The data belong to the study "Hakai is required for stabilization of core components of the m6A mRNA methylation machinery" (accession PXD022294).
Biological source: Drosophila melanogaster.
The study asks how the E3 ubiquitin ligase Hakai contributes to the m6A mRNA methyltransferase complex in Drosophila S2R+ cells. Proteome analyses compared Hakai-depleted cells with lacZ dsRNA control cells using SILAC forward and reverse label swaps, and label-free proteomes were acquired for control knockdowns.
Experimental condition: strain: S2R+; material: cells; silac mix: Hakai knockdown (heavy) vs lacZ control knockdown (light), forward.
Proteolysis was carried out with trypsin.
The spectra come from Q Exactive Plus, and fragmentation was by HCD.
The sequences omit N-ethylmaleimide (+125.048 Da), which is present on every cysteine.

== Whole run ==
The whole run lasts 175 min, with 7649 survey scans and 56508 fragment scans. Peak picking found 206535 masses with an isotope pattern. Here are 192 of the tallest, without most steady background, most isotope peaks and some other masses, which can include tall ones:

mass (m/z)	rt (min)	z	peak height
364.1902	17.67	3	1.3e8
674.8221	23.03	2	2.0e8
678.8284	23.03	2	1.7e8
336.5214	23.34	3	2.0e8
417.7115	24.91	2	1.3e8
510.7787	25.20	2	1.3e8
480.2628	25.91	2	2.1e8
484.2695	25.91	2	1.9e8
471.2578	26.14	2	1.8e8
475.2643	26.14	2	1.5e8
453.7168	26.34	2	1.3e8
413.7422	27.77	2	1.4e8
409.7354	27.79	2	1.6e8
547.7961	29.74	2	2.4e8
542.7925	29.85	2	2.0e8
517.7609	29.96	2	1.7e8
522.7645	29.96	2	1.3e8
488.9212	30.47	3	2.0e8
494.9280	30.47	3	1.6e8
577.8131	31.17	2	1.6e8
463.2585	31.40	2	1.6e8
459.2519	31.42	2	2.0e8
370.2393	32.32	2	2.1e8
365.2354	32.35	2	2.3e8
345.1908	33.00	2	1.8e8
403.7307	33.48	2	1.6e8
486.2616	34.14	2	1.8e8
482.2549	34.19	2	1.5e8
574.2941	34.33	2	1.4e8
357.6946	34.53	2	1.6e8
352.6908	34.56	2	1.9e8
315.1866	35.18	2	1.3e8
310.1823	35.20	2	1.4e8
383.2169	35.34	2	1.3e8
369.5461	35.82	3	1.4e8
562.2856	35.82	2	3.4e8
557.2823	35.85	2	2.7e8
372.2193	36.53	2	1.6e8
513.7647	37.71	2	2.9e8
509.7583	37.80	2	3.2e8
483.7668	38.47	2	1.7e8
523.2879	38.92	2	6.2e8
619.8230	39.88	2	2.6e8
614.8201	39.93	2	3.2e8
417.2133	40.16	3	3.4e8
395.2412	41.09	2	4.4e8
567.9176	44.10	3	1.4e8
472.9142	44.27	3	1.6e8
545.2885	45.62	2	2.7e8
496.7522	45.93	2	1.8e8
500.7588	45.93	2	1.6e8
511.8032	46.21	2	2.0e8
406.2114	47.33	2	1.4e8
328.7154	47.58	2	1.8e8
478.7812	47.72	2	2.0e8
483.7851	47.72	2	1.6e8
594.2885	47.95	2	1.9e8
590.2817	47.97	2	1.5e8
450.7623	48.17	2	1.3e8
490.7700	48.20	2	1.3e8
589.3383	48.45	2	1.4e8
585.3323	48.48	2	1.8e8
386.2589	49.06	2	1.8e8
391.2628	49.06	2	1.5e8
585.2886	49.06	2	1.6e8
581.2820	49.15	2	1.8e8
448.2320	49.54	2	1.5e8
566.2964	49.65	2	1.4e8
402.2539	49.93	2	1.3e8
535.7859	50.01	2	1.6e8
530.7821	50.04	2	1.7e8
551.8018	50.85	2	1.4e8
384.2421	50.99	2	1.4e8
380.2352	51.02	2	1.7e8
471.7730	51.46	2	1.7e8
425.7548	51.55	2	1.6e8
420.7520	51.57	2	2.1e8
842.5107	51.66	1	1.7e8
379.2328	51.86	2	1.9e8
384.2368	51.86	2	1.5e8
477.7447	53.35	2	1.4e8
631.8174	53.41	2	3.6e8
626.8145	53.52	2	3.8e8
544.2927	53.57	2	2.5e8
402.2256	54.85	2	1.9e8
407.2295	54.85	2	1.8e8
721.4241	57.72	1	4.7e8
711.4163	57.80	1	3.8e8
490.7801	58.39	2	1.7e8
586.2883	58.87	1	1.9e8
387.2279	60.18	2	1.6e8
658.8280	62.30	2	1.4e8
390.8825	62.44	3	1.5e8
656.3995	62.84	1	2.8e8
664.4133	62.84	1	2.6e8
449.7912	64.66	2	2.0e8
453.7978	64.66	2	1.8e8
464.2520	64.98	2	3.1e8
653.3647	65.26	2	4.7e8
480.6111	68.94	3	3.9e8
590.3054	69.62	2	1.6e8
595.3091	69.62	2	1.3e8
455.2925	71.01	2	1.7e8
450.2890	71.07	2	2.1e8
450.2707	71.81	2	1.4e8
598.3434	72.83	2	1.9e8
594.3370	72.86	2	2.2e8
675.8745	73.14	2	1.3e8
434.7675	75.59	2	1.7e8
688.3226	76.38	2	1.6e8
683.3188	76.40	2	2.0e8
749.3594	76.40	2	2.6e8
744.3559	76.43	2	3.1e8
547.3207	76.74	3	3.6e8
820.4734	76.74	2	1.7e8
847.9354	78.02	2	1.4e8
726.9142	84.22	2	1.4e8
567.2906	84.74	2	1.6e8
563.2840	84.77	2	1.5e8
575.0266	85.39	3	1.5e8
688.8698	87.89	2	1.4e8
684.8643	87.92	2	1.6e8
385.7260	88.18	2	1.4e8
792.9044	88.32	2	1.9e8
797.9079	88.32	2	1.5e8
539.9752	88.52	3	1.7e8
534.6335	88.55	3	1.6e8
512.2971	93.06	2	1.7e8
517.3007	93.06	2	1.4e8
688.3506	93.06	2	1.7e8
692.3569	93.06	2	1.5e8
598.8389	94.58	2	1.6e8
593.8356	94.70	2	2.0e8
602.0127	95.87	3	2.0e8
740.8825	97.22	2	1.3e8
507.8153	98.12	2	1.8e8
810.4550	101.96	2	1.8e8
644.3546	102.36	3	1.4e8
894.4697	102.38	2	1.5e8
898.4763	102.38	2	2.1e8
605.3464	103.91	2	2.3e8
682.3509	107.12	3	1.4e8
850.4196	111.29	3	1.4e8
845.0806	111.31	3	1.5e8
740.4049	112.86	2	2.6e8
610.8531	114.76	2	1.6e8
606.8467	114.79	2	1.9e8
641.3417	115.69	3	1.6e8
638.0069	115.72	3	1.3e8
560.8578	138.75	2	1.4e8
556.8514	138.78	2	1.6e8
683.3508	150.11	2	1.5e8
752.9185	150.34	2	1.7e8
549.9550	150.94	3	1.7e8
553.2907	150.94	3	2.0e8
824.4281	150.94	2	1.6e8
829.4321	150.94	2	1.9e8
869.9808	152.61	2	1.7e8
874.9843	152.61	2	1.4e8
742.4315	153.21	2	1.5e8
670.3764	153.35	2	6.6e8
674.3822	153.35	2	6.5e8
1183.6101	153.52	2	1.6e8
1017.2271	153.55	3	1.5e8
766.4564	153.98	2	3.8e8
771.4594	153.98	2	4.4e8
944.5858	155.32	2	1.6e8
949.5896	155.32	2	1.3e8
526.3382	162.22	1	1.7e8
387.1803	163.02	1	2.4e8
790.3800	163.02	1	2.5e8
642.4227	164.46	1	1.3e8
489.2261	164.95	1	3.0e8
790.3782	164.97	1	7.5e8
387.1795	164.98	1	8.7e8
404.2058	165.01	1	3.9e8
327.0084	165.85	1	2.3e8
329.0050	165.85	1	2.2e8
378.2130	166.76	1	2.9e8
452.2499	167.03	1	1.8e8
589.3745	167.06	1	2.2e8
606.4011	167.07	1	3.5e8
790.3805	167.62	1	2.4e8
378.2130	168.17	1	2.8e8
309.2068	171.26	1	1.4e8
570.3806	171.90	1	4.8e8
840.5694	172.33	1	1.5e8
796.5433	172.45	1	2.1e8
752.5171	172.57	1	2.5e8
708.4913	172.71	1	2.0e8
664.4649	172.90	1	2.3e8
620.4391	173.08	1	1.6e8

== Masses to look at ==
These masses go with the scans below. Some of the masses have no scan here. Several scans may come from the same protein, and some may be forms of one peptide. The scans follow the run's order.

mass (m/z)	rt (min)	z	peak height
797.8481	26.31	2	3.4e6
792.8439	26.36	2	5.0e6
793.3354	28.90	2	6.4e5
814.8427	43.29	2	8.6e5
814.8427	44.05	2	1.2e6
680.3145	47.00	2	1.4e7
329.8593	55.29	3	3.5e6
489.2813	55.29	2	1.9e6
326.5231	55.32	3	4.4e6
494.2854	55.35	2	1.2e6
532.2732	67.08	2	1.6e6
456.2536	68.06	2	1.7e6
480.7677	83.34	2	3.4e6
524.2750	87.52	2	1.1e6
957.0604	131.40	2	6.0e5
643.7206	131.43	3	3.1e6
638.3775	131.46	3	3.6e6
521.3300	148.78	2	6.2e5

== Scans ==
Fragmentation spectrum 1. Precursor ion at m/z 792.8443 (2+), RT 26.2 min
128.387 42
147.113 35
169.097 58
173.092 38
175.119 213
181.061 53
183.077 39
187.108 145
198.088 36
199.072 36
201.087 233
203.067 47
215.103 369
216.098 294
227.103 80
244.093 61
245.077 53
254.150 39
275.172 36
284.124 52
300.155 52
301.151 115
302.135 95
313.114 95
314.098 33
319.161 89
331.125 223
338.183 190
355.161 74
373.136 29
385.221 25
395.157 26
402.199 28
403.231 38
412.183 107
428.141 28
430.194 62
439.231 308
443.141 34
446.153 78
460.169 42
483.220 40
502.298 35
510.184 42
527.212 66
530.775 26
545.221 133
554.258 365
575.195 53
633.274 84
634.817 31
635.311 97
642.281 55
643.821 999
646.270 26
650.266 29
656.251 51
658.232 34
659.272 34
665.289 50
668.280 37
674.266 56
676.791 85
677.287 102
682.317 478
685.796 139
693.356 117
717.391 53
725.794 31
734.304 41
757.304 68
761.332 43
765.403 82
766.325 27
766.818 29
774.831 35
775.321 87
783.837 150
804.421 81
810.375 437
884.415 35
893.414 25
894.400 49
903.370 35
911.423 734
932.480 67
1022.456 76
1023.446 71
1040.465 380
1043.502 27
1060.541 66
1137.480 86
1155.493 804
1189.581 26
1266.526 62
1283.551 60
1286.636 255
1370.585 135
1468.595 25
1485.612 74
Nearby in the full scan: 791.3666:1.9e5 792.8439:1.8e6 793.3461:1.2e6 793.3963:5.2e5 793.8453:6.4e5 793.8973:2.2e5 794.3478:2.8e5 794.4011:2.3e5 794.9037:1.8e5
Assignment: VDSQDETQQDTYR (99%)
From: LD44506p (Tbc1d22, Q95RC5)
Ions assigned: 175.119 y1, 187.108 a2, 198.088 int SQ-H2O, 203.067 int DS, 215.103 b2, 216.098 int SQ, 244.093 int QD, 245.077 int DE, 284.124 b3-H2O, 302.135 b3, 313.114 int DSQ-H2O, 331.125 int DSQ, 338.183 y2, 373.136 int QDE, 402.199 a4, 412.183 b4-H2O, 430.194 b4, 439.231 y3, 446.153 int DSQD, 460.169 int SQDE, 527.212 b5-H2O, 545.221 b5, 554.258 y4, 633.274 y10-H2O++, 642.281 y10++, 646.270 a6, 656.251 b6-H2O, 665.289 y5-NH3, 674.266 b6, 676.791 y11-H2O++, 677.287 y11-NH3++, 682.317 y5, 685.796 y11++, 734.304 y12-H2O++, 757.304 b7-H2O, 783.837 precursor-H2O++, 810.375 y6, 893.414 y7-H2O, 894.400 y7-NH3, 903.370 b8, 911.423 y7, 1022.456 y8-H2O, 1023.446 y8-NH3, 1040.465 y8, 1137.480 y9-H2O, 1155.493 y9, 1266.526 y10-NH3, 1283.551 y10, 1370.585 y11, 1468.595 y12-NH3, 1485.612 y12

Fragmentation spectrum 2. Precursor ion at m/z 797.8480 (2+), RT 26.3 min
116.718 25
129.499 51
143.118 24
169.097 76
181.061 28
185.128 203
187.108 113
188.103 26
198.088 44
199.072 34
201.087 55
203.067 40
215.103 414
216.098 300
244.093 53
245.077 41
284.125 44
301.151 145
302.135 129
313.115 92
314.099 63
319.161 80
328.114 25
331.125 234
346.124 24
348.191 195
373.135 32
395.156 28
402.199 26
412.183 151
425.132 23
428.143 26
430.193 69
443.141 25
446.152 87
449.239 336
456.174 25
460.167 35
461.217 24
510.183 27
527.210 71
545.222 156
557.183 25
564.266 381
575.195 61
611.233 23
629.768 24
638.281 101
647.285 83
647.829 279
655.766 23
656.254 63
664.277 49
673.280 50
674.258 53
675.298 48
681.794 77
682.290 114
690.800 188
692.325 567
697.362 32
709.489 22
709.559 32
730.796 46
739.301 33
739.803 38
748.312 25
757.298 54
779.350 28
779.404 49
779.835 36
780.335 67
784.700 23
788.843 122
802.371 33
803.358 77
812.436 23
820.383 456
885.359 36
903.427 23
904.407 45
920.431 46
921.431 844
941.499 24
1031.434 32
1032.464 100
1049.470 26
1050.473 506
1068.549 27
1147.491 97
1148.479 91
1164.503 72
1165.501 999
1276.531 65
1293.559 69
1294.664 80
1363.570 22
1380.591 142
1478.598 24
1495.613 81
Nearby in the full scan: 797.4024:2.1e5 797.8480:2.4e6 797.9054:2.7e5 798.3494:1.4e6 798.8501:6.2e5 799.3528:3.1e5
Relative to scan 1, the neutral mass is about 10.01 Da heavier. Recurring here: that scan's b2, b3, b4, b5 and b6. Moved by the same mass: that scan's y1 to 185.128, y2 to 348.191, y3 to 449.239, y4 to 564.266, y5 to 692.325.
Assignment: VDSQDETQQDTYR[Label:13C(6)15N(4)] (99%)
From: LD44506p (Tbc1d22, Q95RC5)
Ions assigned: 185.128 y1, 187.108 a2, 188.103 int SQ-CO, 198.088 int SQ-H2O, 203.067 int DS, 215.103 b2, 216.098 int SQ, 244.093 int QD, 245.077 int DE, 284.125 b3-H2O, 302.135 b3, 313.115 int DSQ-H2O, 328.114 int DET-H2O, 331.125 int DSQ, 346.124 int DET, 348.191 y2, 373.135 int QDE, 402.199 a4, 412.183 b4-H2O, 430.193 b4, 446.152 int DSQD, 449.239 y3, 460.167 int SQDE, 461.217 y7++, 527.210 b5-H2O, 545.222 b5, 564.266 y4, 638.281 y10-H2O++, 647.285 y10++, 656.254 b6-H2O, 674.258 b6, 675.298 y5-NH3, 681.794 y11-H2O++, 682.290 y11-NH3++, 690.800 y11++, 692.325 y5, 739.301 y12-H2O++, 739.803 y12-NH3++, 748.312 y12++, 757.298 b7-H2O, 788.843 precursor-H2O++, 802.371 y6-H2O, 803.358 y6-NH3, 820.383 y6, 885.359 b8-H2O, 903.427 y7-H2O, 904.407 y7-NH3, 921.431 y7, 1031.434 b9, 1032.464 y8-H2O, 1050.473 y8, 1147.491 y9-H2O, 1148.479 y9-NH3, 1165.501 y9, 1276.531 y10-NH3, 1293.559 y10, 1363.570 y11-NH3, 1380.591 y11, 1478.598 y12-NH3, 1495.613 y12

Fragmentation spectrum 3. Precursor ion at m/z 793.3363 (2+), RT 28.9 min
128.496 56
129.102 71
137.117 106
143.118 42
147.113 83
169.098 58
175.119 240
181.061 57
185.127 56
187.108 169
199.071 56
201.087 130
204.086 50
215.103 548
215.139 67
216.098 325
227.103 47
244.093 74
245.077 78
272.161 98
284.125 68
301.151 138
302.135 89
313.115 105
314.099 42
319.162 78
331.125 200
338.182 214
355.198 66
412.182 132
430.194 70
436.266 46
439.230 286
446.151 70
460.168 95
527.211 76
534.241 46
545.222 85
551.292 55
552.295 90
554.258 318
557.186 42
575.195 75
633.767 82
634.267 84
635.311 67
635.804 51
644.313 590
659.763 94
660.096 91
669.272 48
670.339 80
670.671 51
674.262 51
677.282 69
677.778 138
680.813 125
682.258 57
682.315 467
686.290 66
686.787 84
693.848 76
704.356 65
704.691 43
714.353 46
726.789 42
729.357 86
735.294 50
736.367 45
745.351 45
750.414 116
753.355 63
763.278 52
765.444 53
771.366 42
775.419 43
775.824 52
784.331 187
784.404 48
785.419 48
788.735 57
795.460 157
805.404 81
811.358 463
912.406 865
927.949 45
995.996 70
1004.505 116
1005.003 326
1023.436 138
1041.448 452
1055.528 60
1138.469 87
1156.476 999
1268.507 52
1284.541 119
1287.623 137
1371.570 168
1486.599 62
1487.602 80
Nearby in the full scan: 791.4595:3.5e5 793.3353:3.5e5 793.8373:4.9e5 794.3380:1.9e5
Relative to scan 1, the neutral mass is about 0.98 Da heavier. Recurring here: that scan's b4, b5, b6, y1, y2, y3, y4 and y5. Moved by the same mass: that scan's y6 to 811.358, y7 to 912.406, y8 to 1041.448, y9 to 1156.476, y10 to 1284.541.
Assignment: VDSQDETQ[Deamidated]QDTYR (95%)
From: LD44506p (Tbc1d22, Q95RC5)
Ions assigned: 175.119 y1, 187.108 a2, 215.103 b2, 216.098 int SQ, 244.093 int QD, 245.077 int DE, 284.125 b3-H2O, 302.135 b3, 313.115 int DSQ-H2O, 331.125 int DSQ, 338.182 y2, 412.182 b4-H2O, 430.194 b4, 439.230 y3, 446.151 int DSQD, 460.168 int SQDE, 527.211 b5-H2O, 545.222 b5, 554.258 y4, 633.767 y10-H2O++, 634.267 y10-H2O++ M+1, 674.262 b6, 677.282 y11-H2O++, 677.778 y11-NH3++, 682.315 y5, 686.290 y11++, 686.787 y11++ M+1, 735.294 y12-NH3++, 784.331 precursor-H2O++, 811.358 y6, 912.406 y7, 1023.436 y8-H2O, 1041.448 y8, 1138.469 y9-H2O, 1156.476 y9, 1284.541 y10, 1371.570 y11, 1486.599 y12, 1487.602 y12 M+1

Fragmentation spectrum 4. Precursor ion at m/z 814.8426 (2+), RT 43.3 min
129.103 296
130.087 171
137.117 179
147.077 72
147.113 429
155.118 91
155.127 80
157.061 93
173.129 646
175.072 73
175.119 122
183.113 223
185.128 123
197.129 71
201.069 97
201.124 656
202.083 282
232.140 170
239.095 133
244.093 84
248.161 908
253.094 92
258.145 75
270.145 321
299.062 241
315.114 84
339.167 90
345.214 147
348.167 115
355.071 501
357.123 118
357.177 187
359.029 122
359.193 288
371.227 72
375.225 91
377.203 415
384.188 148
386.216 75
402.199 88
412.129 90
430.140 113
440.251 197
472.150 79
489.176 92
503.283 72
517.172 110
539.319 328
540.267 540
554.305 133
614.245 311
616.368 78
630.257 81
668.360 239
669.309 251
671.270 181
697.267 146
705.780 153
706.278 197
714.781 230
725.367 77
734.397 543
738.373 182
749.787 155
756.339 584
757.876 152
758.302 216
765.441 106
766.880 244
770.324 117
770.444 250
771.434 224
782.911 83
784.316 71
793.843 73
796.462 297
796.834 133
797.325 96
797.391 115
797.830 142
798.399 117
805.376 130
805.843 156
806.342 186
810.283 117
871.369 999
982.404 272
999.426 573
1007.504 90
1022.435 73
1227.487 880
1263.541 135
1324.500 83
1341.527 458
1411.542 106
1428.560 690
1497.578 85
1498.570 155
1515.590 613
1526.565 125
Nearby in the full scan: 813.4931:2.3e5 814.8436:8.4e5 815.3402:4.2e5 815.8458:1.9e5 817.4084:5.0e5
Assignment: ISSNCQDSEYETK (99%)
From: LD44506p (Tbc1d22, Q95RC5)
Ions assigned: 129.103 y1-H2O, 130.087 y1-NH3, 147.077 int SS-CO, 147.113 y1, 157.061 int SS-H2O, 173.129 a2, 175.072 int SS, 183.113 b2-H2O, 201.124 b2, 202.083 int SN, 244.093 int QD, 248.161 y2, 270.145 b3-H2O, 357.123 int CQ, 359.193 y3-H2O, 377.203 y3, 384.188 b4-H2O, 402.199 b4, 412.129 int SNC-H2O, 430.140 int SNC, 472.150 int CQD, 517.172 int SSNC, 540.267 y4, 614.245 y9++, 630.257 b5, 669.309 y5, 671.270 y10++, 705.780 y11-H2O++, 706.278 y11-H2O++ M+1, 714.781 y11++, 749.787 y12-NH3++, 756.339 y6, 805.843 precursor-H2O++, 806.342 precursor-H2O++ M+1, 871.369 y7, 982.404 y8-NH3, 999.426 y8, 1227.487 y9, 1324.500 y10-NH3, 1341.527 y10, 1411.542 y11-NH3, 1428.560 y11, 1497.578 y12-H2O, 1498.570 y12-NH3, 1515.590 y12

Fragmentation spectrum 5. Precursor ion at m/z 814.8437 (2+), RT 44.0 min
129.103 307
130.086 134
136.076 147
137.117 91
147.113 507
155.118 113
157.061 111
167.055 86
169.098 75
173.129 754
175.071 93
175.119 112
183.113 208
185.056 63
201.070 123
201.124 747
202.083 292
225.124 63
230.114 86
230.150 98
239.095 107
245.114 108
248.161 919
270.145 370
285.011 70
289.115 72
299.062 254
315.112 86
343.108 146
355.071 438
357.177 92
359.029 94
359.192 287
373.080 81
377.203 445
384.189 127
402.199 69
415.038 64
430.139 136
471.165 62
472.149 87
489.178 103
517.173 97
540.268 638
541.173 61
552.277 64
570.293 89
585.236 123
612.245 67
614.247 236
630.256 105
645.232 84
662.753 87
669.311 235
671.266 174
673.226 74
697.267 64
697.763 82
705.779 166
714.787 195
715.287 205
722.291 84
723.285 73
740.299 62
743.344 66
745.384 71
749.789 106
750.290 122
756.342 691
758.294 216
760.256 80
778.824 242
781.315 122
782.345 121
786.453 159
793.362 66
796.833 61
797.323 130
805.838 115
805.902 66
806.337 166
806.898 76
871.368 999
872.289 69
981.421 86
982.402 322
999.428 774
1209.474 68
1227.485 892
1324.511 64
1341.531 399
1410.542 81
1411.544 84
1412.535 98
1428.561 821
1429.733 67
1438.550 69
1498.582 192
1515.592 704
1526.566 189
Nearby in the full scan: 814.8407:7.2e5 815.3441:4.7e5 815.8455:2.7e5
Same precursor as scan 4. The peaks in common include that scan's y8, y9, y9++, y10, y10++, y11, y11++ and y12.
Assignment: ISSNCQDSEYETK (99%)
From: LD44506p (Tbc1d22, Q95RC5)
Ions assigned: 129.103 y1-H2O, 130.086 y1-NH3, 136.076 imm. Y, 147.113 y1, 157.061 int SS-H2O, 173.129 a2, 175.071 int SS, 183.113 b2-H2O, 201.124 b2, 202.083 int SN, 230.150 y2-H2O, 248.161 y2, 270.145 b3-H2O, 289.115 int SSN, 315.112 int NC-CO, 343.108 int NC, 359.192 y3-H2O, 377.203 y3, 384.189 b4-H2O, 402.199 b4, 430.139 int SNC, 471.165 int NCQ, 472.149 int CQD, 517.173 int SSNC, 540.268 y4, 612.245 b5-H2O, 614.247 y9++, 630.256 b5, 662.753 y10-NH3++, 669.311 y5, 671.266 y10++, 705.779 y11-H2O++, 714.787 y11++, 715.287 y11++ M+1, 740.299 b6-H2O, 749.789 y12-NH3++, 750.290 y12-NH3++ M+1, 756.342 y6, 758.294 y12++, 805.838 precursor-H2O++, 806.337 precursor-H2O++ M+1, 871.368 y7, 981.421 y8-H2O, 982.402 y8-NH3, 999.428 y8, 1209.474 y9-H2O, 1227.485 y9, 1324.511 y10-NH3, 1341.531 y10, 1410.542 y11-H2O, 1411.544 y11-NH3, 1428.561 y11, 1515.592 y12

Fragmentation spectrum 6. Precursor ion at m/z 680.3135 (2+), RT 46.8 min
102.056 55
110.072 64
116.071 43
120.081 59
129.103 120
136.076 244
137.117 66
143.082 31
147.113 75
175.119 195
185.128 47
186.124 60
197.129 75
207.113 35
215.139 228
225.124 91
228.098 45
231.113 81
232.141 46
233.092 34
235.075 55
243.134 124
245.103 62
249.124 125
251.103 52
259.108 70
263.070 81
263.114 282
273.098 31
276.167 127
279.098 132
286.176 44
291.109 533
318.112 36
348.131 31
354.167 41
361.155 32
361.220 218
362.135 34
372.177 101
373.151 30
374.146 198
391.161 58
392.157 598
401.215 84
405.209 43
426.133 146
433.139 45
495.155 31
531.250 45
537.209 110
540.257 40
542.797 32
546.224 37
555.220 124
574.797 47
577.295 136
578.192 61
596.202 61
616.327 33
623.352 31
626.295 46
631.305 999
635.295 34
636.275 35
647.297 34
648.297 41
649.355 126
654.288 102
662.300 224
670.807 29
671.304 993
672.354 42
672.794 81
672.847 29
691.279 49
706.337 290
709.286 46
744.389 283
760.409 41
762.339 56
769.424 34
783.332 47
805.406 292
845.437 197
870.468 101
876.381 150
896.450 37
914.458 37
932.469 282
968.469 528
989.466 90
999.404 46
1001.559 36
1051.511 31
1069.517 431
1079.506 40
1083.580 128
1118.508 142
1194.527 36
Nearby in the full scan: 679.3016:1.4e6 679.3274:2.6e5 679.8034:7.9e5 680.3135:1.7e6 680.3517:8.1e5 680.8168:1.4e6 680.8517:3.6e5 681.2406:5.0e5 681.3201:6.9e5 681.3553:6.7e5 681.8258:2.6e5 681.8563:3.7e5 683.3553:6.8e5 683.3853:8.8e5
Assignment: YDM[Oxidation]STLPEETR via the M+2 peak (90%)
From: LD44506p (Tbc1d22, Q95RC5)
Ions assigned: 102.056 imm. E, 136.076 imm. Y, 175.119 y1, 251.103 a2, 276.167 y2, 279.098 b2, 362.135 b3-CH4SO, 405.209 y3, 426.133 b3, 495.155 b4-H2O, 531.250 y9-H2O++, 540.257 y9++, 596.202 b5-H2O, 631.305 y5, 709.286 b6-H2O, 744.389 y6, 845.437 y7, 914.458 y8-H2O, 932.469 y8, 1079.506 y9, 1194.527 y10

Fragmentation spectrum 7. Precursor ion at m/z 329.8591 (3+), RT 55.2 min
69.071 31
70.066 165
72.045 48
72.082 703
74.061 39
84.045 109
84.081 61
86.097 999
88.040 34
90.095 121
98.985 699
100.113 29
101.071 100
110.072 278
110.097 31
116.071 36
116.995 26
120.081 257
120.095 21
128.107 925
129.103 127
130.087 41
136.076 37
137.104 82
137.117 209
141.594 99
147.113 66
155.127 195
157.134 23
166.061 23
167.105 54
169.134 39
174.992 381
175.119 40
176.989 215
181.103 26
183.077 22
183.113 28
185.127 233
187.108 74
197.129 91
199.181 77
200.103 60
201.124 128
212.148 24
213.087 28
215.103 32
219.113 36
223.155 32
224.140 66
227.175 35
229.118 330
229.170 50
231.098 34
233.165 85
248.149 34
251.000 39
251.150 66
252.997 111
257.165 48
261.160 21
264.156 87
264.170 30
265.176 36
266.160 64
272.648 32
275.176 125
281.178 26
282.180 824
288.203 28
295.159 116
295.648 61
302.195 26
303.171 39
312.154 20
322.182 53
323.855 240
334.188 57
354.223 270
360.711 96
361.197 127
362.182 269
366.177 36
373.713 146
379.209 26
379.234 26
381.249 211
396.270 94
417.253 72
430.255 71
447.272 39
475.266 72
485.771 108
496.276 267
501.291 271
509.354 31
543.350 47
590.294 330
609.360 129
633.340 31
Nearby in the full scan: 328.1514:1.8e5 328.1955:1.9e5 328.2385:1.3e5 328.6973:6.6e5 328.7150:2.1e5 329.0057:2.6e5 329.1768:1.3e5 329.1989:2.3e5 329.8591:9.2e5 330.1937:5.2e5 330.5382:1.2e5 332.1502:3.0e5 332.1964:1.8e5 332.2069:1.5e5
Assignment: QIHIDVPR[Label:13C(6)15N(4)] (99%)
From: LD44506p (Tbc1d22, Q95RC5)
Ions assigned: 70.066 imm. P, 72.082 imm. V, 84.045 imm. Q-NH3, 86.097 imm. L/I, 88.040 imm. D, 101.071 a1, 110.072 imm. H, 141.594 y2++, 169.134 int VP-CO, 181.103 b3-H2O++, 185.127 y1, 187.108 int DV-CO, 197.129 int VP, 201.124 int ID-CO, 215.103 int DV, 223.155 int IH-CO, 224.140 b2-H2O, 229.118 int ID, 251.150 int IH, 264.170 y2-H2O, 282.180 y2, 295.159 b5-H2O++, 295.648 b5-NH3++, 312.154 int DVP, 323.855 precursor-H2O+++, 361.197 b3-H2O, 362.182 b3-NH3, 366.177 int HID, 373.713 y6++, 379.209 b3, 381.249 y3, 430.255 y7++, 475.266 b4-NH3, 496.276 y4, 590.294 b5-NH3, 609.360 y5

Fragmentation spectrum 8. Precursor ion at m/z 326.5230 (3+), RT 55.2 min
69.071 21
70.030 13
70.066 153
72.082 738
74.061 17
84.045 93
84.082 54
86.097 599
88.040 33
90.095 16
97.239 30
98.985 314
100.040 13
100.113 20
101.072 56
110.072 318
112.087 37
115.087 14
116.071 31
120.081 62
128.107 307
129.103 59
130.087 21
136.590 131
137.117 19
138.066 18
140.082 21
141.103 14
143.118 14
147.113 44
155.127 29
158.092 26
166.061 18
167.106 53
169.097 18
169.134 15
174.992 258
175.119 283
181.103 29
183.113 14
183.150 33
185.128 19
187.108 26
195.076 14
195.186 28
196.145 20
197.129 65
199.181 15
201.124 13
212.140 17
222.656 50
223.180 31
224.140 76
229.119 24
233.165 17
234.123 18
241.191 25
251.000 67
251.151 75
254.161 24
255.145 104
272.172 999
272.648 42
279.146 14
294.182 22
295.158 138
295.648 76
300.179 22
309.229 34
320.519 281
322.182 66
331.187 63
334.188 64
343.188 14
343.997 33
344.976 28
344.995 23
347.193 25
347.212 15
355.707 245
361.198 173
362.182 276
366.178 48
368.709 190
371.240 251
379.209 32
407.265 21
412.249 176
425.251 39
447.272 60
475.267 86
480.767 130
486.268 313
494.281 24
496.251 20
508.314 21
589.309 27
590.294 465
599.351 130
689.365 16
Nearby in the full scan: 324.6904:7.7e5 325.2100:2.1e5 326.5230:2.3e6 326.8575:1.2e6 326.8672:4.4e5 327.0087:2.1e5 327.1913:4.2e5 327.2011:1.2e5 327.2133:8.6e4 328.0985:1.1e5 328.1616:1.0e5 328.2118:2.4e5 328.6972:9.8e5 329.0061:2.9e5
Compared with scan 7, this peptide measures about 10.01 Da lighter. The peaks in common include that scan's b3. Shifted by that mass, divided by the ion's charge: that scan's y1 to 175.119, y2 to 272.172, y2++ to 136.590, y3 to 371.240, y4 to 486.268.
Assignment: QIHIDVPR (99%)
From: LD44506p (Tbc1d22, Q95RC5)
Ions assigned: 70.066 imm. P, 72.082 imm. V, 84.045 imm. Q-NH3, 86.097 imm. L/I, 88.040 imm. D, 101.072 a1, 110.072 imm. H, 112.087 imm. R-NH3, 136.590 y2++, 158.092 y1-NH3, 169.134 int VP-CO, 175.119 y1, 181.103 b3-H2O++, 197.129 int VP, 201.124 int ID-CO, 224.140 b2-H2O, 229.119 int ID, 251.151 int IH, 254.161 y2-H2O, 255.145 y2-NH3, 272.172 y2, 295.158 b5-H2O++, 295.648 b5-NH3++, 300.179 y5++, 320.519 precursor-H2O+++, 361.198 b3-H2O, 362.182 b3-NH3, 366.178 int HID, 368.709 y6++, 371.240 y3, 379.209 b3, 425.251 y7++, 475.267 b4-NH3, 486.268 y4, 589.309 b5-H2O, 590.294 b5-NH3, 599.351 y5, 689.365 b6-NH3

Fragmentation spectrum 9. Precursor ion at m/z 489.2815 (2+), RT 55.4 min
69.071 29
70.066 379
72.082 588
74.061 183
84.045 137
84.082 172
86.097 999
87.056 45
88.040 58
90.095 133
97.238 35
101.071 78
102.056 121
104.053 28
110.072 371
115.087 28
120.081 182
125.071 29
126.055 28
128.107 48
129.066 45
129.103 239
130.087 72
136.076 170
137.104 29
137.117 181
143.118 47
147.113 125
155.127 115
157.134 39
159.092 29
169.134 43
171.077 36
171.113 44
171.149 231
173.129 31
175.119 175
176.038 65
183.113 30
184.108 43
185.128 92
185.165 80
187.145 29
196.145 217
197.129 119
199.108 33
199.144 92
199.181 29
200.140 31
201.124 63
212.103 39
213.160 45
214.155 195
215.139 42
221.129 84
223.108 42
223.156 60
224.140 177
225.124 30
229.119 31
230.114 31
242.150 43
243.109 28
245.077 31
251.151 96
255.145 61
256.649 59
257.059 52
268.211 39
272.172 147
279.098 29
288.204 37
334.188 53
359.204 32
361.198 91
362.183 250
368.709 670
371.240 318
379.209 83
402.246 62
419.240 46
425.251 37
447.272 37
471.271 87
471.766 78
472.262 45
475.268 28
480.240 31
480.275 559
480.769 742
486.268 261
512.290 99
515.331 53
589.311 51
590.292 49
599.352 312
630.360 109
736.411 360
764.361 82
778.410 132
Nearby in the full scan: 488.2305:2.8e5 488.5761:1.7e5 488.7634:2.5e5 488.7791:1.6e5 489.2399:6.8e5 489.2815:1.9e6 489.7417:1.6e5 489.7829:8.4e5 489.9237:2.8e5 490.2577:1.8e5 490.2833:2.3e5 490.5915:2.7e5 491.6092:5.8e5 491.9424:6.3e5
Same neutral mass as scan 8, in a different charge state and at about the same time. Shared peaks include scan 8's b3, y1, y2, y3, y4, y5, y6++ and y7++.
Assignment: QIHIDVPR (99%)
From: LD44506p (Tbc1d22, Q95RC5)
Ions assigned: 70.066 imm. P, 72.082 imm. V, 84.045 imm. Q-NH3, 86.097 imm. L/I, 88.040 imm. D, 101.071 a1, 110.072 imm. H, 169.134 int VP-CO, 175.119 y1, 197.129 int VP, 201.124 int ID-CO, 214.155 a2, 223.156 int IH-CO, 224.140 b2-H2O, 225.124 b2-NH3, 229.119 int ID, 242.150 b2, 251.151 int IH, 255.145 y2-NH3, 272.172 y2, 361.198 b3-H2O, 362.183 b3-NH3, 368.709 y6++, 371.240 y3, 379.209 b3, 425.251 y7++, 475.268 b4-NH3, 480.275 precursor-H2O++, 480.769 precursor-NH3++, 486.268 y4, 589.311 b5-H2O, 590.292 b5-NH3, 599.352 y5, 736.411 y6

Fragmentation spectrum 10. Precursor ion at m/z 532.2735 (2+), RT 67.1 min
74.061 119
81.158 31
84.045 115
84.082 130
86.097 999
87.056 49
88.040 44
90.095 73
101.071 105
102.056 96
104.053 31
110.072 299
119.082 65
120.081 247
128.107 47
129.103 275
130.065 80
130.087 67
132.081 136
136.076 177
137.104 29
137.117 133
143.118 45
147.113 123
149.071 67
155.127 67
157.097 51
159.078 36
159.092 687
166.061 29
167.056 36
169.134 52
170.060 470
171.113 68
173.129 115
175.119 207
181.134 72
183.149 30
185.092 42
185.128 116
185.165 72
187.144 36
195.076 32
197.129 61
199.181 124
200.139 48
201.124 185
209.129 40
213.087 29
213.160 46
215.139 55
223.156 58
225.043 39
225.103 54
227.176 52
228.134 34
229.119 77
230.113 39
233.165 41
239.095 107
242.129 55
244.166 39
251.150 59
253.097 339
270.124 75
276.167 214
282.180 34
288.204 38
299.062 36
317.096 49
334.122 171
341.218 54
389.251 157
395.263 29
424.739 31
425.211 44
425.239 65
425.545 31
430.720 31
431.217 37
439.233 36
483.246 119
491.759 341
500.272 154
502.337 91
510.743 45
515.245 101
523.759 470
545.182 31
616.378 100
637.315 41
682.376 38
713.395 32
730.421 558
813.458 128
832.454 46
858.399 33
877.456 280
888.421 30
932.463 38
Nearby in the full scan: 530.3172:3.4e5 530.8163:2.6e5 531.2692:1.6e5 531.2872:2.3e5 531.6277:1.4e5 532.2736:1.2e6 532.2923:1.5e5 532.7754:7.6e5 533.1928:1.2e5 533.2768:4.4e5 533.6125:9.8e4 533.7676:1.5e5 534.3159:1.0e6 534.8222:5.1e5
Assignment: WM[Oxidation]NNLLTR (99%)
From: LD44506p (Tbc1d22, Q95RC5)
Ions assigned: 74.061 imm. T, 86.097 imm. L/I, 87.056 imm. N, 104.053 imm. M, 159.092 imm. W, 175.119 y1, 270.124 b2-CH4SO, 276.167 y2, 334.122 b2, 341.218 int NLL, 389.251 y3, 430.720 y7-NH3++, 439.233 y7++, 500.272 precursor-CH4SO++, 502.337 y4, 523.759 precursor-NH3++, 545.182 b4-NH3, 616.378 y5, 713.395 y6-NH3, 730.421 y6, 813.458 y7-CH4SO, 877.456 y7

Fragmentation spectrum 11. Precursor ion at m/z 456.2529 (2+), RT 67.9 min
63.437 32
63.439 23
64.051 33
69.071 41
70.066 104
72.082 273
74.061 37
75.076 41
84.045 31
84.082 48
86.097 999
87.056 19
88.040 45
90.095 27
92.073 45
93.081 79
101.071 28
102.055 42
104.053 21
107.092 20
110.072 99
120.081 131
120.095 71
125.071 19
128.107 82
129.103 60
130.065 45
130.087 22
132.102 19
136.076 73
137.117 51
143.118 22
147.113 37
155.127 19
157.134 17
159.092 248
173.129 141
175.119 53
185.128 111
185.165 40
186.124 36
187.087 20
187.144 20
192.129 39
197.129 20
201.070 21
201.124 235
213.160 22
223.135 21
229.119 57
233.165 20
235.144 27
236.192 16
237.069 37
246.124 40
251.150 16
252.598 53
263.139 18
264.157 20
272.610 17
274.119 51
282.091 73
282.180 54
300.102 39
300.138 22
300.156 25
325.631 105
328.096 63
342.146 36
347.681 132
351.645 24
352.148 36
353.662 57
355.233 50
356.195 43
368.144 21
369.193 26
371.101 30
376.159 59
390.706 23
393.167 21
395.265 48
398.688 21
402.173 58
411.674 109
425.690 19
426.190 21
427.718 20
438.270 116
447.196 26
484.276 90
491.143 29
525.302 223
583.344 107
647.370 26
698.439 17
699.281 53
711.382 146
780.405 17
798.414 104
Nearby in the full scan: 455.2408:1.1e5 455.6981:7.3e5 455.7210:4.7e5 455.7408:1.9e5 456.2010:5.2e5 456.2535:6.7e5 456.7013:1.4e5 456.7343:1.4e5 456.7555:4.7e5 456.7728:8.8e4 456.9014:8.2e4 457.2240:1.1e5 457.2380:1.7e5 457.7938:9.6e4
Assignment: ISWSGVPR[Label:13C(6)15N(4)] (99%)
From: LD44506p (Tbc1d22, Q95RC5)
Ions assigned: 70.066 imm. P, 72.082 imm. V, 86.097 imm. L/I, 159.092 imm. W, 173.129 a2, 185.128 y1, 197.129 int VP, 201.124 b2, 246.124 int SW-CO, 274.119 int SW, 282.180 y2, 347.681 y6-NH3++, 356.195 y6++, 369.193 b3-H2O, 390.706 y7-H2O++, 438.270 y4, 525.302 y5, 711.382 y6, 780.405 y7-H2O, 798.414 y7

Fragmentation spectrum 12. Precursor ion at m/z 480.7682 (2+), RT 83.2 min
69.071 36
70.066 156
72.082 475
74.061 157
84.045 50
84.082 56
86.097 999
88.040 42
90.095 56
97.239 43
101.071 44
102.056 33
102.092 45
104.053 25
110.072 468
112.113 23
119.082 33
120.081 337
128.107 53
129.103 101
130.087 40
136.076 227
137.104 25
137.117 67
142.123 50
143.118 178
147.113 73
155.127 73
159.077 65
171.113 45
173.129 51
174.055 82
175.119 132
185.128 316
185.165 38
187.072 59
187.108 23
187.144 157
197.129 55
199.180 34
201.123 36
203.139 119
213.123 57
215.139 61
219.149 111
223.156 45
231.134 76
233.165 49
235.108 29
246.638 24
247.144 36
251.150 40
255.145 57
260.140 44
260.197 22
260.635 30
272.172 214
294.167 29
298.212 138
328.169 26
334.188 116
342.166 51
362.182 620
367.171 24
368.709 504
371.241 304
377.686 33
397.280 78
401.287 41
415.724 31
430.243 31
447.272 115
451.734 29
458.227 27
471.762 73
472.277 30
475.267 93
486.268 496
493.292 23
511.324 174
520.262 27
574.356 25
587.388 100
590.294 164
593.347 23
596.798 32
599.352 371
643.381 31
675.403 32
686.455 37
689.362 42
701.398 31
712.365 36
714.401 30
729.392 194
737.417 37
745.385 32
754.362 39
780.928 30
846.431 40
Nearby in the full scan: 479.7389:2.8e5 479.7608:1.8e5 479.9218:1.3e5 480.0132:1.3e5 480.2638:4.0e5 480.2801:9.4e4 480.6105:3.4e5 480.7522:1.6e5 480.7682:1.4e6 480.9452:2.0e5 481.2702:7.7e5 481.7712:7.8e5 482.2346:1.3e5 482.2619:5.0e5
Against scan 8, the neutral mass is about 17.03 Da lighter. The peaks in common include scan 8's y1, y2, y3, y4, y5 and y6++. Moved by the same mass: scan 8's b3 to 362.182.
Assignment: [Gln->pyro-Glu]-QIHIDVPR (99%)
From: LD44506p (Tbc1d22, Q95RC5)
Ions assigned: 70.066 imm. P, 72.082 imm. V, 84.045 a1, 86.097 imm. L/I, 88.040 imm. D, 101.071 imm. Q, 110.072 imm. H, 175.119 y1, 197.129 a2, 223.156 int IH-CO, 251.150 int IH, 255.145 y2-NH3, 272.172 y2, 334.188 a3, 362.182 b3, 368.709 y6++, 371.241 y3, 447.272 a4, 471.762 precursor-H2O++, 475.267 b4, 486.268 y4, 590.294 b5, 599.352 y5, 689.362 b6

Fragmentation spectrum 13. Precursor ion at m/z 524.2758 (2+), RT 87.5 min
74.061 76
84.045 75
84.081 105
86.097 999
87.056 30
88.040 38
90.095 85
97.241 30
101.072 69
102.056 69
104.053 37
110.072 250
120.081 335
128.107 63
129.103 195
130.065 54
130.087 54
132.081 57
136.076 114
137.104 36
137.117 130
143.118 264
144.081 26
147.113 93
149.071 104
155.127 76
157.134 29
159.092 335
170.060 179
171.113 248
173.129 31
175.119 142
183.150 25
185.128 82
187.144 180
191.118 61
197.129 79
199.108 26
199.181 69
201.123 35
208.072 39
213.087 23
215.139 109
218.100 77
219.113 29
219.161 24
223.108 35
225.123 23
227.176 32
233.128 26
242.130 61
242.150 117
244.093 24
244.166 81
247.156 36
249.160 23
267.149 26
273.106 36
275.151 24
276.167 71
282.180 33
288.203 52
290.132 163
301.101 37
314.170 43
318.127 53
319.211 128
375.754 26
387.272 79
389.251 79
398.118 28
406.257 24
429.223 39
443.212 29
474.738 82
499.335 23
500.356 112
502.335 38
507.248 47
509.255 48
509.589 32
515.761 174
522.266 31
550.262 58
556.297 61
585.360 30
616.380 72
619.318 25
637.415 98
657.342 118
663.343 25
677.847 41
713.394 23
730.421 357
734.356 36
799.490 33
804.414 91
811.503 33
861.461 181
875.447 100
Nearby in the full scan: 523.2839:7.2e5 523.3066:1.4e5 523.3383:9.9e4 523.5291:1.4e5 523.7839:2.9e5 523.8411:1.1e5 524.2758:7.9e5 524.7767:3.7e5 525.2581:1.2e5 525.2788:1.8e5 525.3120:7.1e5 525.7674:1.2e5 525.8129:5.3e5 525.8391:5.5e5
Relative to scan 10, this peptide measures about 16.00 Da lighter. The peaks in common include scan 10's y1, y2, y3, y4, y5 and y6. Moved by the same mass: that scan's b2 to 318.127, y7 to 861.461.
Assignment: WMNNLLTR (99%)
From: LD44506p (Tbc1d22, Q95RC5)
Ions assigned: 74.061 imm. T, 86.097 imm. L/I, 87.056 imm. N, 104.053 imm. M, 159.092 imm. W, 175.119 y1, 276.167 y2, 290.132 a2, 318.127 b2, 389.251 y3, 502.335 y4, 515.761 precursor-NH3++, 616.380 y5, 713.394 y6-NH3, 730.421 y6, 861.461 y7

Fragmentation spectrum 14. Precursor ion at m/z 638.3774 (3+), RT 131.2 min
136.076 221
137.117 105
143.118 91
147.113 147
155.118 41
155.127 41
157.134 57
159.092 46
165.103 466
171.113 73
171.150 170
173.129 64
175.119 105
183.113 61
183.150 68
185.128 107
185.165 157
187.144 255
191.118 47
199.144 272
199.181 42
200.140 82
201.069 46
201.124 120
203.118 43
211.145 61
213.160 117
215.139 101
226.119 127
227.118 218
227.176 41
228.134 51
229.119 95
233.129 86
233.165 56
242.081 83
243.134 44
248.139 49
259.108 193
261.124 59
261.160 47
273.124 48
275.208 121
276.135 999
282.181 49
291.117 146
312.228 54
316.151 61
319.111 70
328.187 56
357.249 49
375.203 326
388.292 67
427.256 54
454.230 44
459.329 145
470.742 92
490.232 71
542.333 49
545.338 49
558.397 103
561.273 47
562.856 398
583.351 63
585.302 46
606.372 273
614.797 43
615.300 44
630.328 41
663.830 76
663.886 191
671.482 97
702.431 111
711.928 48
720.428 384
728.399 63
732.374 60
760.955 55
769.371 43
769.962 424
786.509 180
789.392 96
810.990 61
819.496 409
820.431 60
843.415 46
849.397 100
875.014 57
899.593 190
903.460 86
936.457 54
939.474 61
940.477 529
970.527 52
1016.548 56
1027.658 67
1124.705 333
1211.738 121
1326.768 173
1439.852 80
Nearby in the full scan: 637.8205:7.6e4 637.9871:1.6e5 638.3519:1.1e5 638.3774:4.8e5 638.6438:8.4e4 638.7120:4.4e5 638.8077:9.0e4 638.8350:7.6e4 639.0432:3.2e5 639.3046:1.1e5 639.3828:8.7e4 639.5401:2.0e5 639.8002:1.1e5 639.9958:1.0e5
Assignment: FQVVLDSPQLDLVALKK (99%)
From: LD44506p (Tbc1d22, Q95RC5)
Ions assigned: 143.118 int VA-CO, 147.113 y1, 157.134 int AL-CO, 171.113 int VA, 171.150 int VV-CO, 185.128 int AL, 185.165 int VL-CO, 199.144 int VV, 200.140 int QV-CO, 201.124 int LD-CO, 213.160 int VL, 226.119 int PQ, 228.134 int QV, 229.119 int LD, 248.139 a2, 259.108 b2-NH3, 275.208 y2, 276.135 b2, 312.228 int VVL, 316.151 int LDS, 328.187 int VLD, 375.203 b3, 388.292 y3, 427.256 int VVLD, 454.230 int PQLD, 459.329 y4, 558.397 y5, 562.856 y10++, 606.372 y11++, 663.886 y12++, 671.482 y6, 720.428 y13++, 760.955 y14-H2O++, 769.962 y14++, 786.509 y7, 810.990 y15-NH3++, 819.496 y15++, 899.593 y8, 1027.658 y9, 1124.705 y10, 1211.738 y11, 1326.768 y12, 1439.852 y13

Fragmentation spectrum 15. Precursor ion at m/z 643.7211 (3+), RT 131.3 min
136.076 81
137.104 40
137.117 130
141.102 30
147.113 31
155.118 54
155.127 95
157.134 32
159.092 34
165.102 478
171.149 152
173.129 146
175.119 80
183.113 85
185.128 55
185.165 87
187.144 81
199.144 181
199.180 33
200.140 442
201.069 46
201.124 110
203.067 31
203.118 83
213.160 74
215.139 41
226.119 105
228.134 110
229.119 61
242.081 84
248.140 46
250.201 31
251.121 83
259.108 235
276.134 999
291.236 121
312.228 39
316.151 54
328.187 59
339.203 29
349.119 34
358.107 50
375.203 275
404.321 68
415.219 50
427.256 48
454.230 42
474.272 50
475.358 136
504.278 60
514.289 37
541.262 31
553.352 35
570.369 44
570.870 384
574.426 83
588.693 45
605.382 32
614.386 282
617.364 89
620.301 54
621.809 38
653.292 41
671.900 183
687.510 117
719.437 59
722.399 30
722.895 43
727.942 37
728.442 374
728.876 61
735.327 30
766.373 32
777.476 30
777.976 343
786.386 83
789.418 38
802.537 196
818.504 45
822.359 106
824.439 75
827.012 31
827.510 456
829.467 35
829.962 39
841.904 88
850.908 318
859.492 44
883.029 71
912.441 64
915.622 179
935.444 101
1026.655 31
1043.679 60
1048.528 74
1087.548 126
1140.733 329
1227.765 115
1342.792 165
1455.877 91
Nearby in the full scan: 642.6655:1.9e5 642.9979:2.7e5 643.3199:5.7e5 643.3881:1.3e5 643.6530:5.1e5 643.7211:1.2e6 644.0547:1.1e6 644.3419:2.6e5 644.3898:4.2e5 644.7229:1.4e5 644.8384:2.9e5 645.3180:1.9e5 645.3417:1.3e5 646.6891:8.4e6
Compared with scan 14, this peptide measures about 16.03 Da heavier. The peaks in common include scan 14's b2 and b3. Moved by the same mass: scan 14's y2 to 291.236, y3 to 404.321, y4 to 475.358, y5 to 574.426, y6 to 687.510.
Assignment: FQVVLDSPQLDLVALK[Label:13C(6)15N(2)]K[Label:13C(6)15N(2)] (99%)
From: LD44506p (Tbc1d22, Q95RC5)
Ions assigned: 137.117 y1-H2O, 155.127 y1, 157.134 int AL-CO, 171.149 int VV-CO, 185.128 int AL, 185.165 int VL-CO, 199.144 int VV, 200.140 int QV-CO, 201.124 int LD-CO, 203.067 int DS, 213.160 int VL, 226.119 int PQ, 228.134 int QV, 229.119 int LD, 248.140 a2, 250.201 int LK[Label:13C(6)15N(2)], 259.108 b2-NH3, 276.134 b2, 291.236 y2, 312.228 int VVL, 316.151 int LDS, 328.187 int VLD, 339.203 int PQL, 375.203 b3, 404.321 y3, 415.219 int VLDS, 427.256 int VVLD, 454.230 int PQLD, 474.272 b4, 475.358 y4, 570.870 y10++, 574.426 y5, 605.382 y11-H2O++, 614.386 y11++, 671.900 y12++, 687.510 y6, 719.437 y13-H2O++, 728.442 y13++, 777.976 y14++, 789.418 b7, 802.537 y7, 818.504 y15-H2O++, 827.510 y15++, 883.029 y16-NH3++, 915.622 y8, 1026.655 y9-NH3, 1043.679 y9, 1140.733 y10, 1227.765 y11, 1342.792 y12, 1455.877 y13

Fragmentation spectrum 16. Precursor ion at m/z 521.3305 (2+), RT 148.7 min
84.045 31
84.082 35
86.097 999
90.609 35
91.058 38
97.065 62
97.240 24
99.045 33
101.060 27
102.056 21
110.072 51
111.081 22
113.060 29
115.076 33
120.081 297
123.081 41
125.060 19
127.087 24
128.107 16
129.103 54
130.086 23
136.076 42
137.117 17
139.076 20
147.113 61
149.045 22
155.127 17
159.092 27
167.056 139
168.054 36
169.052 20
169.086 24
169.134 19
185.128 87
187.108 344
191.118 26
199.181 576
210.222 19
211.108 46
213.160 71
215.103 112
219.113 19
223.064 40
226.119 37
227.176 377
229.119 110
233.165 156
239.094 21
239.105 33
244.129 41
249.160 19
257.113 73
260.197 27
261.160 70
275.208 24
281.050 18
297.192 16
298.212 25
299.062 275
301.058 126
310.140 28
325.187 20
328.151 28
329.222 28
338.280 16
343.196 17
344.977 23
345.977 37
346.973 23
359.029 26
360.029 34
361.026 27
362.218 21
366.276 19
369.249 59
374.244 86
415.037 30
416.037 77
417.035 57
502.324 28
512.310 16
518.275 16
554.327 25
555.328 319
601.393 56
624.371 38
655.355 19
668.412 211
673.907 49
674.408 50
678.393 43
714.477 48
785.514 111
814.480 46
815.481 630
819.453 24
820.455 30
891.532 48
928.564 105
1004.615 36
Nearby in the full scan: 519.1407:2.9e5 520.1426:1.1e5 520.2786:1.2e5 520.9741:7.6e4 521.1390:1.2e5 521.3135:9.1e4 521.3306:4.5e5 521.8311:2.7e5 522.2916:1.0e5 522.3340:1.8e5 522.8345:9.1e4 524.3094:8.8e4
Assignment: ILFIWAIR[Label:13C(6)15N(4)] (99%)
From: LD44506p (Tbc1d22, Q95RC5)
Ions assigned: 86.097 imm. L/I, 120.081 imm. F, 159.092 imm. W, 185.128 y1, 199.181 a2, 227.176 b2, 233.165 int LF-CO, 261.160 int LF, 298.212 y2, 369.249 y3, 374.244 b3, 518.275 int FIWA, 555.328 y4, 668.412 y5, 815.481 y6, 928.564 y7

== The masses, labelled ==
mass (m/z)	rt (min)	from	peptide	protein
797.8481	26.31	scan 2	VDSQDETQQDTYR[Label:13C(6)15N(4)]	Tbc1d22
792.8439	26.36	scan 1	VDSQDETQQDTYR	Tbc1d22
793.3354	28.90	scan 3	VDSQDETQ[Deamidated]QDTYR	Tbc1d22
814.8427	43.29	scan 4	ISSNCQDSEYETK	Tbc1d22
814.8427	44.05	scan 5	ISSNCQDSEYETK	Tbc1d22
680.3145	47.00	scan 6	YDM[Oxidation]STLPEETR via the M+2 peak	Tbc1d22
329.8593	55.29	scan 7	QIHIDVPR[Label:13C(6)15N(4)]	Tbc1d22
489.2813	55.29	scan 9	QIHIDVPR	Tbc1d22
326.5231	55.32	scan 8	QIHIDVPR	Tbc1d22
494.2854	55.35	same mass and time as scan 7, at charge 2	QIHIDVPR[Label:13C(6)15N(4)]	Tbc1d22
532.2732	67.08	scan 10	WM[Oxidation]NNLLTR	Tbc1d22
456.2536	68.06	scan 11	ISWSGVPR[Label:13C(6)15N(4)]	Tbc1d22
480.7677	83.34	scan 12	[Gln->pyro-Glu]-QIHIDVPR	Tbc1d22
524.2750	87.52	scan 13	WMNNLLTR	Tbc1d22
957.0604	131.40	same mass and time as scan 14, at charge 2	FQVVLDSPQLDLVALKK	Tbc1d22
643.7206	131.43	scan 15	FQVVLDSPQLDLVALK[Label:13C(6)15N(2)]K[Label:13C(6)15N(2)]	Tbc1d22
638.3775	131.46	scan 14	FQVVLDSPQLDLVALKK	Tbc1d22
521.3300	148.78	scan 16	ILFIWAIR[Label:13C(6)15N(4)]	Tbc1d22

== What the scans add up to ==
- Scans 1, 2, 3, 4, 5, 6, 7, 8, 9, 10, 11, 12, 13, 14, 15 and 16: 8 peptides of LD44506p (Tbc1d22, Q95RC5). These scans cover residues 209-221, 225-249, 291-311, 331-338, 373-383 and 448-455 of its 546 residues.